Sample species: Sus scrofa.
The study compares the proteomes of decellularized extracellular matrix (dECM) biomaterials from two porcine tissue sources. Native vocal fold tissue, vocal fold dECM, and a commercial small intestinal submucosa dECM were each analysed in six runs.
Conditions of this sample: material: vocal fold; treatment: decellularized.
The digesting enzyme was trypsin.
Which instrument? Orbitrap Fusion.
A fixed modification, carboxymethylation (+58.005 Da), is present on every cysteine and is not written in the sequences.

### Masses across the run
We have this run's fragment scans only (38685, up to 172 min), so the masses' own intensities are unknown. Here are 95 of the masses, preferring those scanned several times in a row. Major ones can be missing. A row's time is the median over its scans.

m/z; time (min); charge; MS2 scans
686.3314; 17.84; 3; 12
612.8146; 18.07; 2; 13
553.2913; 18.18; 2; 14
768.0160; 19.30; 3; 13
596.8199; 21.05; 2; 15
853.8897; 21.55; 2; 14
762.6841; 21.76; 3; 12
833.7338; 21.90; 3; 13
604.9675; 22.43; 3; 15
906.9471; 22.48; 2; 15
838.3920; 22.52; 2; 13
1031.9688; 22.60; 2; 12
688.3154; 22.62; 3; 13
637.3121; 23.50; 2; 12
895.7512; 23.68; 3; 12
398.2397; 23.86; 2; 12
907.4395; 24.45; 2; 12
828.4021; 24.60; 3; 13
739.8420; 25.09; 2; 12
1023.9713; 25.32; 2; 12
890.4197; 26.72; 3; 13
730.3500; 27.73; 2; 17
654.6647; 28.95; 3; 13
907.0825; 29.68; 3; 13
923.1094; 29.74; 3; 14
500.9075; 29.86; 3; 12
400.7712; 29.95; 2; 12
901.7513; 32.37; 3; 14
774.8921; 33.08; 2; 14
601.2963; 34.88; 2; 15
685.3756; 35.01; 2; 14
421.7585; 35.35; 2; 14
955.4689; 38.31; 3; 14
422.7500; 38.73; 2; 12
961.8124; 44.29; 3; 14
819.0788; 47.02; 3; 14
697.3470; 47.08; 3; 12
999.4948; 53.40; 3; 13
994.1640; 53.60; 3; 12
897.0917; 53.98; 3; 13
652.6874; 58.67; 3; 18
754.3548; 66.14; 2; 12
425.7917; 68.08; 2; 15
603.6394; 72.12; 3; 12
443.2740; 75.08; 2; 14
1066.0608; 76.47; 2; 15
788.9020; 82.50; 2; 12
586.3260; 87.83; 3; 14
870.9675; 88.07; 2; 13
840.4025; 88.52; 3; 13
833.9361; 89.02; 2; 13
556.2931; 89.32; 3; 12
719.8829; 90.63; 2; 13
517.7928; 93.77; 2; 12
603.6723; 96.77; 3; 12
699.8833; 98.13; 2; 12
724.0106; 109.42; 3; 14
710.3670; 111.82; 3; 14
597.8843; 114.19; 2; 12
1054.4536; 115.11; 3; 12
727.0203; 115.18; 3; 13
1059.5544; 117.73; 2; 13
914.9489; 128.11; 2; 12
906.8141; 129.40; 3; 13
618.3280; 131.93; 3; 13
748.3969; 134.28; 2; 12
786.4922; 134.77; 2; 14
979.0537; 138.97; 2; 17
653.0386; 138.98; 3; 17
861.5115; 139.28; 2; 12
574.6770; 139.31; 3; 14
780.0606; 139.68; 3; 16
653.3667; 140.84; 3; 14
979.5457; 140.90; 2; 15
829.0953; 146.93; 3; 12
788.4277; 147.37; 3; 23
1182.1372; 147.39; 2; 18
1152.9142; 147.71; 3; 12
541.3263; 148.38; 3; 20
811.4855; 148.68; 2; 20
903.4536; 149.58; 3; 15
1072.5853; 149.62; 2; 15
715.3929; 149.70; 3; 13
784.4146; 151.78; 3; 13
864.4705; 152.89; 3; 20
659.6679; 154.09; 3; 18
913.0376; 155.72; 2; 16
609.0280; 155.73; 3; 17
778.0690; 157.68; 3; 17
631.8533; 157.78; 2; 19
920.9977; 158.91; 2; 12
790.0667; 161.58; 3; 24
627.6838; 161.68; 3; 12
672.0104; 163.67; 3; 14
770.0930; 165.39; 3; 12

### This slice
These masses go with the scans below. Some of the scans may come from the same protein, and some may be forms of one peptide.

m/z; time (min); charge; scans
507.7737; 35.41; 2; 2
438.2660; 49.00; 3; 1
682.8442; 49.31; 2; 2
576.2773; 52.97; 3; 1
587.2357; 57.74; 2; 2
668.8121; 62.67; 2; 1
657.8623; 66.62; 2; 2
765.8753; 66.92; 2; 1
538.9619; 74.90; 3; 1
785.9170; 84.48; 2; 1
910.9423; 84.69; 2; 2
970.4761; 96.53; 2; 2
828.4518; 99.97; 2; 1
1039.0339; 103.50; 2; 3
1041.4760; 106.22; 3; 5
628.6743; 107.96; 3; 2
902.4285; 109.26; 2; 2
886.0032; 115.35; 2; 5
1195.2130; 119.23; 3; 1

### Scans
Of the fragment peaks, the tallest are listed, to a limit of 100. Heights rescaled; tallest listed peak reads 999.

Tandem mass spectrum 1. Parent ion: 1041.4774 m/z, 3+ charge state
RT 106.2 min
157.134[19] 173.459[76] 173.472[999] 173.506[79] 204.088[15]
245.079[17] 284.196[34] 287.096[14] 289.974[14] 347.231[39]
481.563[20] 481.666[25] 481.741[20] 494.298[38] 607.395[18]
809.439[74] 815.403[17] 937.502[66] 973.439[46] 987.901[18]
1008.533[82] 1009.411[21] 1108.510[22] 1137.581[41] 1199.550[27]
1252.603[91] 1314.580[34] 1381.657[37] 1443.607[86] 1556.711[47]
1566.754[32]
Fragment ions:
y3 +SIK	347.231
y4 +F	494.298
y7 +SDI	809.439
y8 +Q	937.502
y9 +A	1008.533
y10 +E	1137.581
y11 +D	1252.603
y12 +E	1381.657
y14 +GQ	1566.754
b3 +ALV	284.196
b8	973.439
b10 +PE	1199.550
b11 +D	1314.580
b12 +E	1443.607
b13 +I	1556.711
a2	157.134
Plausible peptides: {"ALVLDCHYPEDEIGQEDEAQSDIFSIK": "99%"}
Source protein: Complement component 1 Q subcomponent-binding protein, mitochondrial (C1QBP, A0A0D5BWD2)

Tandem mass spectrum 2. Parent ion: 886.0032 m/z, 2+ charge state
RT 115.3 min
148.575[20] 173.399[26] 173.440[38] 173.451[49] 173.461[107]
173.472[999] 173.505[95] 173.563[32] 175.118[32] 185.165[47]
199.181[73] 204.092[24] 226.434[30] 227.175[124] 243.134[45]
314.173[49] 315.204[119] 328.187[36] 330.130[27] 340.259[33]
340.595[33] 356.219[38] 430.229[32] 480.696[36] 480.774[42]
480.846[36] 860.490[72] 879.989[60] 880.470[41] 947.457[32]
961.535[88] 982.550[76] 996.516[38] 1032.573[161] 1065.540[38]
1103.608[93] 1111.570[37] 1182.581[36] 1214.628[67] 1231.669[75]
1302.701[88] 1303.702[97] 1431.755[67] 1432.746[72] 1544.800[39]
Fragment ions:
y3 +PAK	315.204
y4 +D	430.229
y8	860.490
y9 +T	961.535
y10 +A	1032.573
y11 +A	1103.608
y12 +Q	1231.669
y13 +A	1302.701
y14 +E	1431.755
b2 +LL	227.175
b3 +L	340.259
a2	199.181
int(LEA)	314.173
int(LLE)	356.219
y13 isotope	1303.702
y14 isotope	1432.746
Plausible peptides: {"LLLEAQAATGFLLDPAK": "99%"}
Source protein: Plectin (A0A480IPA8)

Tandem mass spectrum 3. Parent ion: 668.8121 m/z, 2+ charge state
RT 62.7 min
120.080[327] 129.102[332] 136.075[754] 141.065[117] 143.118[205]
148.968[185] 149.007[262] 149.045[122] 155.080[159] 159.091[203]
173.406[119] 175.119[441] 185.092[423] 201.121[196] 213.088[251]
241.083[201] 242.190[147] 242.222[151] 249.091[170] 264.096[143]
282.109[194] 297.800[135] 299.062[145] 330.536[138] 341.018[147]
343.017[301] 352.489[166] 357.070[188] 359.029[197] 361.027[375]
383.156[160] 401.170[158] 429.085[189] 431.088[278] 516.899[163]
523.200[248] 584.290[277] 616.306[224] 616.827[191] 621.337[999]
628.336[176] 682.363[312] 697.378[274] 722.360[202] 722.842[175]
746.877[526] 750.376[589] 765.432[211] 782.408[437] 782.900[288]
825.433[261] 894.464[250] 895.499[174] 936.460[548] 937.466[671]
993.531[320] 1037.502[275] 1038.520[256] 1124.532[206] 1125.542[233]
Fragment ions:
y1 +R	175.119
y5	621.337
y6 +E	750.376
y7 +W	936.460
y8 +T	1037.502
y9 +S	1124.532
b2 +DP	213.088
b4 +ST	401.170
b3-H2O	282.109
b4-H2O	383.156
a2	185.092
Y immonium	136.075
W immonium	159.091
y9 isotope	1125.542
Plausible peptides: {"DPSTWEPVSYR": "99%"}
Source protein: Plectin (A0A480IPA8)

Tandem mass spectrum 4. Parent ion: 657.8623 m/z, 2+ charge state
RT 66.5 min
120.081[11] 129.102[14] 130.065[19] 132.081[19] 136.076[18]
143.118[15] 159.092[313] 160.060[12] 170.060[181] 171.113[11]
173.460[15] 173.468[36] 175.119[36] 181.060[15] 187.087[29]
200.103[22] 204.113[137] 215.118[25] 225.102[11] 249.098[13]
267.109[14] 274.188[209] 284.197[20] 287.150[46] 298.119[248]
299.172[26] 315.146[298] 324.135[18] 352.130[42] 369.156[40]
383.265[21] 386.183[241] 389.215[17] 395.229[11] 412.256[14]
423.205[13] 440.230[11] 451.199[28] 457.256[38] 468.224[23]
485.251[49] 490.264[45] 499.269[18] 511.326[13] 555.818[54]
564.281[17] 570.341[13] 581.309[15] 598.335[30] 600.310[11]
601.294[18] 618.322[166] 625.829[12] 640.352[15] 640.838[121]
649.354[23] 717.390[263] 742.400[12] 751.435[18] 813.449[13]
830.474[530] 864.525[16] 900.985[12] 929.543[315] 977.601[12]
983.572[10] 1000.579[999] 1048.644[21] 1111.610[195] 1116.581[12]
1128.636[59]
Fragment ions:
y1 +R	175.119
y2 +V	274.188
y3 +D	389.215
y4 +T	490.264
y5 +Q	618.322
y6 +V	717.390
y7 +L	830.474
y8 +V	929.543
y9 +A	1000.579
y10 +Q	1128.636
b2 +WQ	315.146
b3 +A	386.183
b4 +V	485.251
b5 +L	598.335
y5-H2O	600.310
y5-NH3	601.294
y7-NH3	813.449
y10-NH3	1111.610
y10-H2O^2	555.818
b2-NH3	298.119
b3-NH3	369.156
b4-NH3	468.224
b5-NH3	581.309
a2	287.150
a4	457.256
a5	570.341
precursor-NH3^2	649.354
int(AV-CO)	143.118
int(AV)	171.113
int(QA)	200.103
int(AVL)	284.197
int(QAV)	299.172
int(AVLV)	383.265
int(QAVL)	412.256
W immonium	159.092
Plausible peptides: {"WQAVLVQTDVR": "99%"}
Source protein: Plectin (A0A480IPA8)
Probable second peptide in the scan: EHALLAYTLGVK [z=2] - b2 267.109, y7 751.435, y8 864.525, y9 977.601, y10 1048.644

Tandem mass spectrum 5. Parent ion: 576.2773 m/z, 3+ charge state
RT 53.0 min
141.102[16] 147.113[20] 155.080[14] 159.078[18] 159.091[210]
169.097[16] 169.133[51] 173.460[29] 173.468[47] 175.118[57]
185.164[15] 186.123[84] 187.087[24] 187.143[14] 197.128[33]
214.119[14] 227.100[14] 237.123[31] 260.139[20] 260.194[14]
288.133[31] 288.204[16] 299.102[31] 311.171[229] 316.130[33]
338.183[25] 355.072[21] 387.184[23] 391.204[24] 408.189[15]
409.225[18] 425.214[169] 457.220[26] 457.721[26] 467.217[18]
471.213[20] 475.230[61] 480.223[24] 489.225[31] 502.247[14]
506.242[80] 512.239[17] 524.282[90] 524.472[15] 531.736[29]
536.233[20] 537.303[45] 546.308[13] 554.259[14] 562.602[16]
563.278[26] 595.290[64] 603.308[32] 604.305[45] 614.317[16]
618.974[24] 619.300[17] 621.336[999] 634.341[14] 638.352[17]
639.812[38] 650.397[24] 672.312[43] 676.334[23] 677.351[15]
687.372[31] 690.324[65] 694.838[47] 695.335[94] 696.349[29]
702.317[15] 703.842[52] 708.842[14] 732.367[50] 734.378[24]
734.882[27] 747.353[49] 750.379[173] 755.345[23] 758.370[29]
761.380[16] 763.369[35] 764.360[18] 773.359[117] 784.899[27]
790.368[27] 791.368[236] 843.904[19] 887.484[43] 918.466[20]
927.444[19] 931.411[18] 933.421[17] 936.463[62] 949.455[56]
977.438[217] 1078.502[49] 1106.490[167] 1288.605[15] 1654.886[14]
Compared with scan 3, this peptide measures about 390.20 Da heavier. Shared peaks include scan 3's y1, y5, y6 and y7. Moved by the same mass: scan 3's b4 to 791.368 (b7 here).
Fragment ions:
y1 +R	175.118
y2 +Y	338.183
y3 +S	425.214
y4 +V	524.282
y5 +P	621.336
y5^2	311.171
y6 +E	750.379
y7 +W	936.463
b3 +AYR	391.204
b4 +D	506.242
b6 +PS	690.324
b7 +T	791.368
b8 +W	977.438
b8^2	489.225
b9 +E	1106.490
b12^2 +PVS	695.335
y3-NH3	408.189
y5-NH3	604.305
y6-H2O	732.367
y9-NH3^2	554.259
b6-H2O	672.312
b7-H2O	773.359
b7-H2O^2	387.184
b8-H2O^2	480.223
a7	763.369
a8	949.455
a9	1078.502
int(PV-CO)	169.133
int(PV)	197.128
int(TW-CO)	260.139
int(TW)	288.133
int(WE)	316.130
W immonium	159.091
Plausible peptides: {"AYRDPSTWEPVSYR": "99%"}
Source protein: Plectin (A0A480IPA8)

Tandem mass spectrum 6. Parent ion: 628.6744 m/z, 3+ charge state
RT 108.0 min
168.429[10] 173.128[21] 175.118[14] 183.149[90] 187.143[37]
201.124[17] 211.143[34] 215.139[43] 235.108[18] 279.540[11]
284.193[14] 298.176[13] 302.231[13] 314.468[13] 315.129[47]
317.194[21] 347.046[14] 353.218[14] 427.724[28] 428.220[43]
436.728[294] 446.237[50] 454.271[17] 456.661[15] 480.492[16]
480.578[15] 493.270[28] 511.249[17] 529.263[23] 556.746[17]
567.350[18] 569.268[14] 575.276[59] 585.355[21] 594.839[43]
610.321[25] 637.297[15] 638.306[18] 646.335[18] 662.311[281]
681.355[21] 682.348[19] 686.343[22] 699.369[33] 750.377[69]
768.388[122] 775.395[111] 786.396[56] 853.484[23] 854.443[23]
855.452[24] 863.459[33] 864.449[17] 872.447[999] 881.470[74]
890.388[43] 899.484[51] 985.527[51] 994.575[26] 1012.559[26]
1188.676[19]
Fragment ions:
y1 +R	175.118
y3 +AA	317.194
y4 +E	446.237
y5 +E	575.276
y6 +S	662.311
y7 +L	775.395
y8 +P	872.447
y8^2	436.728
y9 +L	985.527
y9^2	493.270
b3 +ADQ	315.129
b4 +L	428.220
b5 +T	529.263
b7 +GL	699.369
b8 +S	786.396
b9 +L	899.484
b10 +L	1012.559
y8-H2O	854.443
y8-H2O^2	427.724
b5-H2O	511.249
b7-H2O	681.355
b7-NH3	682.348
b8-H2O	768.388
b9-H2O	881.470
int(LS-CO)	173.128
int(LP-CO)	183.149
int(LT-CO)	187.143
int(LS)	201.124
int(LP)	211.143
int(LT)	215.139
int(PLS)	298.176
y8-H2O isotope	855.452
Plausible peptides: {"ADQLTGLSLLPLSEEAAR": "99%"}
Source protein: Plectin (A0A480IPA8)

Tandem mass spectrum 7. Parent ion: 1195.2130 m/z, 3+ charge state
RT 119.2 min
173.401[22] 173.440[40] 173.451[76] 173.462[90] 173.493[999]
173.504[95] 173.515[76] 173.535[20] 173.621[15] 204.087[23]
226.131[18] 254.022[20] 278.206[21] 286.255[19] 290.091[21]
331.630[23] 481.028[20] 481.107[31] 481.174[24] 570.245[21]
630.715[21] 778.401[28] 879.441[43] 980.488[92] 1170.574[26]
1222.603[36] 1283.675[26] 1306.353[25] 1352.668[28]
Fragment ions:
y8	778.401
y9 +T	879.441
y10 +T	980.488
y12 +EI	1222.603
b10	1170.574
b11 +L	1283.675
b12-H2O	1352.668
Plausible peptides: {"GLIDHQTYLELSEQECEWEEITTSSSDGVVK": "60%"}
Source protein: Plectin (A0A480IPA8), if the peptide is right

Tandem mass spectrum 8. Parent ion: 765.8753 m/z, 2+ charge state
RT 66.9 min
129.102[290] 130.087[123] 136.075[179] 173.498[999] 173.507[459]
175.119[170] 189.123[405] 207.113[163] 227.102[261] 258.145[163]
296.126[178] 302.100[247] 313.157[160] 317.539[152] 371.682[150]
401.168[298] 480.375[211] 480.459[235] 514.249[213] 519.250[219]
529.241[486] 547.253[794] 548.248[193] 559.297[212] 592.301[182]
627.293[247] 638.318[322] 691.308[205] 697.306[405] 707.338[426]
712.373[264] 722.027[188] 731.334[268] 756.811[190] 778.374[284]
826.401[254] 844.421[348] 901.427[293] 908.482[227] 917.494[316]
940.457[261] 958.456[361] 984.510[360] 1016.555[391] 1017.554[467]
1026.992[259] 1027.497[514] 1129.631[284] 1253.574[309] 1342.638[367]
Fragment ions:
y2 +VA	189.123
y11	984.510
b6	547.253
b8 +PS	731.334
b9 +L	844.421
b10 +G	901.427
b11 +G	958.456
b15	1342.638
b6-H2O	529.241
b9-H2O	826.401
b11-H2O	940.457
b14-H2O	1253.574
a2	207.113
int(SLG)	258.145
Y immonium	136.075
Plausible peptides: {"YASGPAPSLGGPESAVA": "90%"}
Source protein: Plectin (A0A480IPA8)

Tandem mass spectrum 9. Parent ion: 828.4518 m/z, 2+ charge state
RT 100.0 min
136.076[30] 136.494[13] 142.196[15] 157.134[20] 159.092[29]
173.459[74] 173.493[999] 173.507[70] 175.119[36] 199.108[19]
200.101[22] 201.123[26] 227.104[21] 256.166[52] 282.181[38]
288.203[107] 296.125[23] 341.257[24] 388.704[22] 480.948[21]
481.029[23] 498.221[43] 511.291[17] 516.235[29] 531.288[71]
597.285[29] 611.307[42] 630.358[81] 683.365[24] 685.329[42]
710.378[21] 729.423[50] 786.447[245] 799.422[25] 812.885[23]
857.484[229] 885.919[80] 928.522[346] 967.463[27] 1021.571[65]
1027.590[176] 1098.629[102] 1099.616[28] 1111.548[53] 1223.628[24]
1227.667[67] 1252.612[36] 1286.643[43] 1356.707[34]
Fragment ions:
y1 +R	175.119
y2 +L	288.203
y5 +GGE	531.288
y6 +V	630.358
y7 +V	729.423
y8 +G	786.447
y9 +A	857.484
y10 +A	928.522
y11 +V	1027.590
y12 +A	1098.629
y13 +E	1227.667
y14 +E	1356.707
b2 +LS	201.123
b8	799.422
b3-H2O	282.181
b6-H2O	611.307
b7-H2O	710.378
int(AAG)	200.101
int(GVV)	256.166
Plausible peptides: {"LSVEEAVAAGVVGGELR": "99%"}
Source protein: a variant or close relative of Plectin (A0A480IPA8)

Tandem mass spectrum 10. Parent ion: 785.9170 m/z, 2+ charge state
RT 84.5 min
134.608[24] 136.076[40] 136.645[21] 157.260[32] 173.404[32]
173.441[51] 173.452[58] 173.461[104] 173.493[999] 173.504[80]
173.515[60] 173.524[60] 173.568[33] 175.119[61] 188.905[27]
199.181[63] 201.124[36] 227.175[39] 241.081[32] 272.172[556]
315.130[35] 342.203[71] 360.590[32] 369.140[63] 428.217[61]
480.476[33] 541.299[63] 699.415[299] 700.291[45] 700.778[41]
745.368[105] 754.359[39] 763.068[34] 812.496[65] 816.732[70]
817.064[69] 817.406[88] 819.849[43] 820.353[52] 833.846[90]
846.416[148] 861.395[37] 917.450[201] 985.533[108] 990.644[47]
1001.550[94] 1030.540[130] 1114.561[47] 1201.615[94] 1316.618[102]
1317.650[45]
Fragment ions:
y1 +R	175.119
y2 +P	272.172
y7	745.368
y8 +T	846.416
y9 +A	917.450
y10 +L	1030.540
b2 +LL	227.175
b3 +D	342.203
b5 +AQ	541.299
a2	199.181
int(DAQ)	315.130
int(LDAQ)	428.217
Plausible peptides: {"LLDAQLATGGIMDPR": "99%"}
Source protein: Plectin (A0A480IPA8)

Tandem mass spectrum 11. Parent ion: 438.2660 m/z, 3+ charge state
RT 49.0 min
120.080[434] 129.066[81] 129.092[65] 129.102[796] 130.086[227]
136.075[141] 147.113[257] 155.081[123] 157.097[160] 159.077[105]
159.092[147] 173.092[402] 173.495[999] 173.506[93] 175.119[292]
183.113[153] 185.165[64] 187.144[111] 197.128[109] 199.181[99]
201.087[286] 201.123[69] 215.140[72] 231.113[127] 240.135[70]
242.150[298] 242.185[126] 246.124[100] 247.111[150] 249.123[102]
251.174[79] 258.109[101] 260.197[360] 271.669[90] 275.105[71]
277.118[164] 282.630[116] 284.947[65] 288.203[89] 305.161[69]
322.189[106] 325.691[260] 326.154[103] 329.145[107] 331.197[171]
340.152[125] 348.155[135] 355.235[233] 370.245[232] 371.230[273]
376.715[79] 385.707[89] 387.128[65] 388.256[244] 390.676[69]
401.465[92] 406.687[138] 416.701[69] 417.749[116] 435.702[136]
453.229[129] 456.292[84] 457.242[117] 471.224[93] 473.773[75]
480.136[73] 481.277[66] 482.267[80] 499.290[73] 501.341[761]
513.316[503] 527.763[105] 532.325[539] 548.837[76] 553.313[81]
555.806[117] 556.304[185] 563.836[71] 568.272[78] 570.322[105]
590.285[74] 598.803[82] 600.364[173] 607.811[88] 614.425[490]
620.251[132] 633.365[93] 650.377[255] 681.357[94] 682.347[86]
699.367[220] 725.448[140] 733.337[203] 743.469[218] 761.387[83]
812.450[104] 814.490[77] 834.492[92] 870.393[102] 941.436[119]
Fragment ions:
y1 +K	147.113
y2 +L	260.197
y3 +Q	388.256
y4 +L	501.341
y4^2	251.174
y5 +L	614.425
y6 +E	743.469
y10^2	600.364
b2 +LK	242.185
b3 +Q	370.245
b4 +E	499.290
b5 +A	570.322
b6 +E	699.367
b7 +L	812.450
y1-H2O	129.102
y1-NH3	130.086
y3-NH3	371.230
y6-H2O	725.448
b4-H2O	481.277
b4-NH3	482.267
b6-H2O	681.357
b6-NH3	682.347
int(QEA)	329.145
int(LLQ)	355.235
int(KQEA)	457.242
Plausible peptides: {"LKQEAELLQLK": "99%"}
Source protein: Plectin (A0A480IPA8)

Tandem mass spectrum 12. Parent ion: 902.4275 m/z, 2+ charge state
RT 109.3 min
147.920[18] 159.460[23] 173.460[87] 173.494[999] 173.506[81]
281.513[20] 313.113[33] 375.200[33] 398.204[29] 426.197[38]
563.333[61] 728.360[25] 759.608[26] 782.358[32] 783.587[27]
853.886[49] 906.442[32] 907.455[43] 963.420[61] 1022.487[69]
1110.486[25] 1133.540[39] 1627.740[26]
Fragment ions:
y3 +AER	375.200
y8	907.455
y9 +D	1022.487
b3 +[-17.0265]-QSN	313.113
b4 +L	426.197
b7 +ENL	782.358
a4	398.204
Plausible peptides: {"[-17.0265]-QSNLENLDQAFSVAER": "90%"}
Source protein: Plectin (A0A480IPA8)

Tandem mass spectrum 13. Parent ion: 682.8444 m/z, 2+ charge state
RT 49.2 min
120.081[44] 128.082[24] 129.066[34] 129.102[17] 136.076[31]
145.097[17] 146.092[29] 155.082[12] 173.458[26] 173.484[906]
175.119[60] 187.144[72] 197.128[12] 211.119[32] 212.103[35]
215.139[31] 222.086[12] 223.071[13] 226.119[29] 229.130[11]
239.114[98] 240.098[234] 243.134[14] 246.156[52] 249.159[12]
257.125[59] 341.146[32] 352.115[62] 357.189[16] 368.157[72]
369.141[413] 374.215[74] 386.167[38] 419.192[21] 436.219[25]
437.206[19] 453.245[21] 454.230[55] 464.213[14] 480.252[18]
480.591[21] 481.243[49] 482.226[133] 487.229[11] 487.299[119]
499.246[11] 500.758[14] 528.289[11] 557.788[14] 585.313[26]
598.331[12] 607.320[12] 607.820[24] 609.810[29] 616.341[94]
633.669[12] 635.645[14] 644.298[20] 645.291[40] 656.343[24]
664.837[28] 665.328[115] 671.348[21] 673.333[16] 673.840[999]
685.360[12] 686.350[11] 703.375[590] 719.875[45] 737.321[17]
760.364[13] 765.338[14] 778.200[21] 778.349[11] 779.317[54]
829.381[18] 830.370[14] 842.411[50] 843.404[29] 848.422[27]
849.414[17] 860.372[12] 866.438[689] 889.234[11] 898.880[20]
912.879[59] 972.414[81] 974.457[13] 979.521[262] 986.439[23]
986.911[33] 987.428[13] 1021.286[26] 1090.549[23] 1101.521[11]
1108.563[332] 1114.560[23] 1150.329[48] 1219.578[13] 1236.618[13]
Fragment ions:
y1 +R	175.119
y2 +A	246.156
y3 +Q	374.215
y4 +L	487.299
y5 +E	616.341
y6 +S	703.375
y7 +Y	866.438
y8 +L	979.521
y9 +E	1108.563
y10 +Q	1236.618
b2 +QQ	257.125
b3 +E	386.167
b4 +L	499.246
y3-NH3	357.189
y5-H2O	598.331
y6-H2O	685.360
y6-NH3	686.350
y7-H2O	848.422
y7-NH3	849.414
y9-H2O	1090.549
y10-H2O^2	609.810
b2-H2O	239.114
b2-NH3	240.098
b3-H2O	368.157
b3-NH3	369.141
b4-H2O	481.243
b4-NH3	482.226
b5-H2O	644.298
b5-NH3	645.291
b7-H2O	860.372
b9-H2O	1101.521
a2	229.130
precursor-H2O^2	673.840
int(EL-CO)	215.139
int(EL)	243.134
Y immonium	136.076
Plausible peptides: {"QQELYSELQAR": "99%"}
Source protein: Plectin (A0A480IPA8)

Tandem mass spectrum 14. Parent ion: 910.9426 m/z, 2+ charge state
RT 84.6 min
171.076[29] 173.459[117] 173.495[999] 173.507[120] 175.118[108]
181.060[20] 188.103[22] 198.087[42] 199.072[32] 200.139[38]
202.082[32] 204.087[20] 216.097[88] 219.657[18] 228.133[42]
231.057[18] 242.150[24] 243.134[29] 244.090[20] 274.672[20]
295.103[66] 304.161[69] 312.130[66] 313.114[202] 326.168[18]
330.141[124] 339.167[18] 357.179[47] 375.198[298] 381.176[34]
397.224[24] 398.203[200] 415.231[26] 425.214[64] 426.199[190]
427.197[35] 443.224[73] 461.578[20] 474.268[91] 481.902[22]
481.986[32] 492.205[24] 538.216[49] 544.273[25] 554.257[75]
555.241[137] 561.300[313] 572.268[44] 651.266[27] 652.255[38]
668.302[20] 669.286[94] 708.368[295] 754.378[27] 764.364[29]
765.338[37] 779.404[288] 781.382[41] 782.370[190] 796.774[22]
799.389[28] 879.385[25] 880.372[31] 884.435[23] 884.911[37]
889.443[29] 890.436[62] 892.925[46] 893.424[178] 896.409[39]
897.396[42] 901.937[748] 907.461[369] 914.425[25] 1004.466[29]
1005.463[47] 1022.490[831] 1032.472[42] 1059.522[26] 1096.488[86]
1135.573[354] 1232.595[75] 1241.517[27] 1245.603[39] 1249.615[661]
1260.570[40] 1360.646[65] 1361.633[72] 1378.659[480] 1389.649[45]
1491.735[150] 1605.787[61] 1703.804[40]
Compared with scan 12, this peptide measures about 17.03 Da heavier. The peaks in common include scan 12's y3, y8 and y9. Shifted by that mass: scan 12's b3 to 330.141, b4 to 443.224, b7 to 799.389.
Fragment ions:
y1 +R	175.118
y2 +E	304.161
y3 +A	375.198
y4 +V	474.268
y5 +S	561.300
y6 +F	708.368
y7 +A	779.404
y8 +Q	907.461
y9 +D	1022.490
y10 +L	1135.573
y11 +N	1249.615
y12 +E	1378.659
y13 +L	1491.735
y14 +N	1605.787
b2 +QS	216.097
b3 +N	330.141
b4 +L	443.224
b5 +E	572.268
b7 +NL	799.389
b8 +D	914.425
y5-NH3	544.273
y8-NH3	890.436
y9-NH3	1005.463
y11-NH3	1232.595
y12-H2O	1360.646
y12-NH3	1361.633
b2-H2O	198.087
b2-NH3	199.072
b3-H2O	312.130
b3-NH3	313.114
b4-H2O	425.214
b4-NH3	426.199
b5-H2O	554.257
b5-NH3	555.241
b6-H2O	668.302
b6-NH3	669.286
b7-H2O	781.382
b7-NH3	782.370
b8-H2O	896.409
b8-NH3	897.396
b10-NH3	1096.488
a2	188.103
a4	415.231
precursor-H2O^2	901.937
int(NL-CO)	200.139
int(SN)	202.082
int(NL)	228.133
int(LE)	243.134
int(EN)	244.090
int(NLE-H2O)	339.167
int(NLE)	357.179
Plausible peptides: {"QSNLENLDQAFSVAER": "99%"}
Source protein: Plectin (A0A480IPA8)

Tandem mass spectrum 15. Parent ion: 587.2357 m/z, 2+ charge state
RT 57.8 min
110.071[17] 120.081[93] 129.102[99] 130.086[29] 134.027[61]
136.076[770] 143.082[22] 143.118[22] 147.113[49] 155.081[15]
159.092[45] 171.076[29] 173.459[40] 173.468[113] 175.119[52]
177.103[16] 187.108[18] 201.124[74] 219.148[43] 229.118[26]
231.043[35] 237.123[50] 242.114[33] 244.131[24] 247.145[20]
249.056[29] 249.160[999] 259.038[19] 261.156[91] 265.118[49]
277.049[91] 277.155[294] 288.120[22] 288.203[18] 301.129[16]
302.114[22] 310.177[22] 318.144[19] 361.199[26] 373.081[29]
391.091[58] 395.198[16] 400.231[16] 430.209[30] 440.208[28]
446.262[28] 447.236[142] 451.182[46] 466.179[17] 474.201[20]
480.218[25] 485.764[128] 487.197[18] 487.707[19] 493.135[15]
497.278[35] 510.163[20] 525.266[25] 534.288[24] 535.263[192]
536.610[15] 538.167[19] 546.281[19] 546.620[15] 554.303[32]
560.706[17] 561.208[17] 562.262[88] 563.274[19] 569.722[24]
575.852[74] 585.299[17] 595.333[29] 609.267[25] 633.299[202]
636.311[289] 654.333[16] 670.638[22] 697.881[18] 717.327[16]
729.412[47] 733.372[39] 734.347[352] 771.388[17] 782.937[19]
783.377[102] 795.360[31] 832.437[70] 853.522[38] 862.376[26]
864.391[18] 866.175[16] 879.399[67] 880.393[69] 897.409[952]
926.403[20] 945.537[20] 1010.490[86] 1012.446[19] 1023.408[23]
Fragment ions:
y1 +R	175.119
y2 +W	361.199
y4 +SS	535.263
y5 +T	636.311
y6 +F	783.377
y8 +DN	1012.446
b2 +CD	277.049
b3 +N	391.091
b4 +F	538.167
y7-NH3	880.393
y7-H2O^2	440.208
b2-H2O	259.038
b3-H2O	373.081
a1	134.027
a2	249.056
a4	510.163
F immonium	120.081
W immonium	159.092
Plausible peptides: {"CDNFTSSWR": "99%"}
Source protein: Plectin (A0A480IPA8)
Probable second peptide in the scan: YLYTADWNK [z=2] - y1 147.113, y2 261.156, b2 277.155, y3 447.236, y4 562.262, y5 633.299, y6 734.347, y7 897.409, y8 1010.490

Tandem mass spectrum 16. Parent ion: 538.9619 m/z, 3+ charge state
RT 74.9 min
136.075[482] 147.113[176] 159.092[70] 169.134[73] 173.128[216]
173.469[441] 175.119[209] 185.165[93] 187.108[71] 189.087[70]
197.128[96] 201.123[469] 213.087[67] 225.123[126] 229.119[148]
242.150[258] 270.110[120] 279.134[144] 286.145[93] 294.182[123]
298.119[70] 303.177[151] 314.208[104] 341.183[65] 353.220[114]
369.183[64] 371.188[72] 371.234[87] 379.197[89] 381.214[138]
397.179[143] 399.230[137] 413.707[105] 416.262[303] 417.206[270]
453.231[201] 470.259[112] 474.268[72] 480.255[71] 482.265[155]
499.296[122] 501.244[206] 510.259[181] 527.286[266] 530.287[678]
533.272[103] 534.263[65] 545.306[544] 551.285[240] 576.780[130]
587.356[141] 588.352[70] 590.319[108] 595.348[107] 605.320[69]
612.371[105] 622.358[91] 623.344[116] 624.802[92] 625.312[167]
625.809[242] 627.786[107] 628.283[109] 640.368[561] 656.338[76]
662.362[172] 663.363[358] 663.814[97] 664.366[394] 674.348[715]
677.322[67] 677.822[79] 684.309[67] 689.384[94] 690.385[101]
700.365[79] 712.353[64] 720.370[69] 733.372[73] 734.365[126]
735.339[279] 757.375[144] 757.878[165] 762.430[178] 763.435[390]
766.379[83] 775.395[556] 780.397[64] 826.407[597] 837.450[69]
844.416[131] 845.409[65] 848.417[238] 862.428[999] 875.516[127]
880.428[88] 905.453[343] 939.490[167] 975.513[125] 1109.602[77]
Fragment ions:
y1 +R	175.119
y2 +Q	303.177
y3 +L	416.262
y4 +E	545.306
y5 +E	674.348
y6 +T	775.395
y7 +S	862.428
y8 +L	975.513
b2 +LQ	242.150
b3 +E	371.188
b4 +V	470.259
b5 +G	527.286
b6 +I	640.368
y5-H2O	656.338
y6-H2O	757.375
y6-H2O^2	379.197
y7-H2O	844.416
y7-NH3	845.409
b2-NH3	225.123
b4-NH3	453.231
b5-NH3	510.259
b6-H2O	622.358
b6-NH3	623.344
a6	612.371
int(ILS)	314.208
Plausible peptides: {"LQEVGILSTEELQR": "99%"}
Source protein: Plectin (A0A480IPA8)

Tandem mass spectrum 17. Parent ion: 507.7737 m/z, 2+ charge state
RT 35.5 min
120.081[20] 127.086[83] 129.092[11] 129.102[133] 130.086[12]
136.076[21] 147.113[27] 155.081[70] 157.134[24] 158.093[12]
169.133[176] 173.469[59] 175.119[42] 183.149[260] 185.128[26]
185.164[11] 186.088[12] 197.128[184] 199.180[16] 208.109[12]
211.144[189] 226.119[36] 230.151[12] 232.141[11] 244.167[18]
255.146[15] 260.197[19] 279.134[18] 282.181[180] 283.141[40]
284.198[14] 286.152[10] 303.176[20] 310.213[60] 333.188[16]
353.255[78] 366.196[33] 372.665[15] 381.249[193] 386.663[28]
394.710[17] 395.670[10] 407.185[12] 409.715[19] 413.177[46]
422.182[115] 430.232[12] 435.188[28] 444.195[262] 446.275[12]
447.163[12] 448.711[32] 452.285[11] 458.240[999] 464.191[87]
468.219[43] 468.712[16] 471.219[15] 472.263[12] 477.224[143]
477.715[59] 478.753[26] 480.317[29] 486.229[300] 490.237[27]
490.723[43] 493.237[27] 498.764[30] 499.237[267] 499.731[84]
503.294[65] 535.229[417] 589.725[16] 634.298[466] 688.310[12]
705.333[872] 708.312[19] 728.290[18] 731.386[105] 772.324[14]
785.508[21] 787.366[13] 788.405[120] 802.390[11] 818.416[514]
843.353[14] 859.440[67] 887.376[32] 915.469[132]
Fragment ions:
y1 +R	175.119
y2 +Q	303.176
y3 +C	464.191
y4 +A	535.229
y5 +V	634.298
y6 +A	705.333
y7 +L	818.416
y7^2	409.715
y8 +P	915.469
y8^2	458.240
b2 +VP	197.128
b3 +L	310.213
b4 +A	381.249
b5 +V	480.317
y1-NH3	158.093
y2-NH3	286.152
y3-NH3	447.163
y6-NH3	688.310
a2	169.133
a4	353.255
precursor-H2O^2	498.764
int(LA-CO)	157.134
int(PL-CO)	183.149
int(LA)	185.128
int(PL)	211.144
int(PLA)	282.181
int(LAV)	284.198
int(PLAVA)	452.285
Plausible peptides: {"VPLAVACQR": "99%"}
Source protein: Plectin (A0A480IPA8)

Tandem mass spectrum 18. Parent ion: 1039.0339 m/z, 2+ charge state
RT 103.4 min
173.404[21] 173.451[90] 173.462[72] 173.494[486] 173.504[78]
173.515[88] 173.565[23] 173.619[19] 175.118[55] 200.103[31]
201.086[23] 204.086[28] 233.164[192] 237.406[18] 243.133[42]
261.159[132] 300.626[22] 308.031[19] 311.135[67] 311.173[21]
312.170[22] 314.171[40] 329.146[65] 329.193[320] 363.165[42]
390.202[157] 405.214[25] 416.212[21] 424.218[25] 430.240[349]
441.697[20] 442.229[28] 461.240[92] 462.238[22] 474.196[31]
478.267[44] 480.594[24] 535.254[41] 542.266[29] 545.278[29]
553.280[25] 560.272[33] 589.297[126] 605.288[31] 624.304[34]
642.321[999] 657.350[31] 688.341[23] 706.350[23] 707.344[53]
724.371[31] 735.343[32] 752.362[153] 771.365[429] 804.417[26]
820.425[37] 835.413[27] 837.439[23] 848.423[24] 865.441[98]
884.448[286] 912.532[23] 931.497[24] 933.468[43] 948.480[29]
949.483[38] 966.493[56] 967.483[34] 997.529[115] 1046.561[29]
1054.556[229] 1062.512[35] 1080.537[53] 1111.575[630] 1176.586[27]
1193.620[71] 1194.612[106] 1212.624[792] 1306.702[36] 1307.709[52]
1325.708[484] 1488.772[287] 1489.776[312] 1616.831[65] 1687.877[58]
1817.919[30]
Fragment ions:
y1 +R	175.118
y3 +PG	329.193
y4 +T	430.240
y6 +PD	642.321
y7 +E	771.365
y8 +I	884.448
y9 +L	997.529
y10 +G	1054.556
y11 +G	1111.575
y12 +T	1212.624
y13 +L	1325.708
y14 +Y	1488.772
y15 +Q	1616.831
y16 +A	1687.877
b2 +FL	261.159
b3 +E	390.202
b4 +A	461.240
b5 +Q	589.297
b6 +Y	752.362
b7 +L	865.441
b8 +T	966.493
b10 +GG	1080.537
b11 +L	1193.620
b12 +I	1306.702
y3-NH3	312.170
y6-H2O	624.304
y12-H2O	1194.612
b7-NH3	848.423
b8-H2O	948.480
b11-NH3	1176.586
a2	233.164
a6	724.371
int(AQ)	200.103
int(EA)	201.086
int(LE)	243.133
int(EAQ-H2O)	311.135
int(LEA)	314.171
int(EAQ)	329.146
int(AQY)	363.165
int(QYL)	405.214
int(LEAQ)	442.229
b12 isotope	1307.709
y14 isotope	1489.776
Plausible peptides: {"FLEAQYLTGGLIEPDTPGR": "99%"}
Source protein: Plectin (A0A480IPA8)

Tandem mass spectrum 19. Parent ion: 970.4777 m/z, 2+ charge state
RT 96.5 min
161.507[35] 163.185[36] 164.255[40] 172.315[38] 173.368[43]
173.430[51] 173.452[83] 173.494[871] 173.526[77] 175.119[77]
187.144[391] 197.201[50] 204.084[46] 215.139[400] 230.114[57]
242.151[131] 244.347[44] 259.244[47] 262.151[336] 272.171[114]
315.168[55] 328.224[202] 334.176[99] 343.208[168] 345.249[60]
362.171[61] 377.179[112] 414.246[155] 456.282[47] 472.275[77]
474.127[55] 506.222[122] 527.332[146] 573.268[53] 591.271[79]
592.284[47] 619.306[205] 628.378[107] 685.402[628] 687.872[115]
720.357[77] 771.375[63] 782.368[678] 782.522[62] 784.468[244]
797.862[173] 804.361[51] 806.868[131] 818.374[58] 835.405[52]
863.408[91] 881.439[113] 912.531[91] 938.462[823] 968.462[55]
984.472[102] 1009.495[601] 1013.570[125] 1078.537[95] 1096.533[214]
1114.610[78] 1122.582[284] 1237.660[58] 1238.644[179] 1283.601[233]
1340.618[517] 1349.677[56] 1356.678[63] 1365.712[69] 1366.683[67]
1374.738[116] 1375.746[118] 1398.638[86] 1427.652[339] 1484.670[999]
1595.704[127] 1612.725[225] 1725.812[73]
Fragment ions:
y1 +R	175.119
y2 +S	262.151
y3 +D	377.179
y4 +E	506.222
y5 +L	619.306
y6 +Y	782.368
y7 +V	881.439
y8 +G	938.462
y9 +A	1009.495
y10 +L	1122.582
y11 +C	1283.601
y12 +G	1340.618
y13 +S	1427.652
y14 +G	1484.670
y15 +Q	1612.725
y15^2	806.868
y16 +L	1725.812
y16^2	863.408
b2 +TL	215.139
b3 +L	328.224
b4 +Q	456.282
b8	818.374
y15-NH3	1595.704
y15-H2O^2	797.862
a2	187.144
int(LQ)	242.151
Plausible peptides: {"TLLQGSGCLAGVYLEDSR": "99%"}
Source protein: Plectin (A0A480IPA8)

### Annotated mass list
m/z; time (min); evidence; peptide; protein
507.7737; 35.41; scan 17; VPLAVACQR; Plectin (A0A480IPA8)
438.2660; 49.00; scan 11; LKQEAELLQLK; Plectin (A0A480IPA8)
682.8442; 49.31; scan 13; QQELYSELQAR; Plectin (A0A480IPA8)
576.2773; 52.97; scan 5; AYRDPSTWEPVSYR; Plectin (A0A480IPA8)
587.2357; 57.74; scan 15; CDNFTSSWR; Plectin (A0A480IPA8)
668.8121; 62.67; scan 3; DPSTWEPVSYR; Plectin (A0A480IPA8)
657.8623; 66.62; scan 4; WQAVLVQTDVR; Plectin (A0A480IPA8)
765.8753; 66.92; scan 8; YASGPAPSLGGPESAVA; Plectin (A0A480IPA8)
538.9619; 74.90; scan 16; LQEVGILSTEELQR; Plectin (A0A480IPA8)
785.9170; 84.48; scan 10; LLDAQLATGGIMDPR; Plectin (A0A480IPA8)
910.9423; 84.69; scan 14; QSNLENLDQAFSVAER; Plectin (A0A480IPA8)
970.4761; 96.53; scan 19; TLLQGSGCLAGVYLEDSR; Plectin (A0A480IPA8)
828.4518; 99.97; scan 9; LSVEEAVAAGVVGGELR; a variant or close relative of Plectin (A0A480IPA8)
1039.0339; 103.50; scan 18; FLEAQYLTGGLIEPDTPGR; Plectin (A0A480IPA8)
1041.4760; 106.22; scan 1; ALVLDCHYPEDEIGQEDEAQSDIFSIK; C1QBP
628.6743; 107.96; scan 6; ADQLTGLSLLPLSEEAAR; Plectin (A0A480IPA8)
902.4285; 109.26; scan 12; [-17.0265]-QSNLENLDQAFSVAER; Plectin (A0A480IPA8)
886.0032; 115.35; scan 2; LLLEAQAATGFLLDPAK; Plectin (A0A480IPA8)
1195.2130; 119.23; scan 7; GLIDHQTYLELSEQECEWEEITTSSSDGVVK (uncertain); Plectin (A0A480IPA8), if the peptide is right

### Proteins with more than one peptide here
- Scans 2, 3, 4, 5, 6, 8, 9, 10, 11, 12, 13, 14, 15, 16, 17, 18 and 19: 16 peptides of Plectin (A0A480IPA8) or of its close relatives. Scan 7 may belong here too.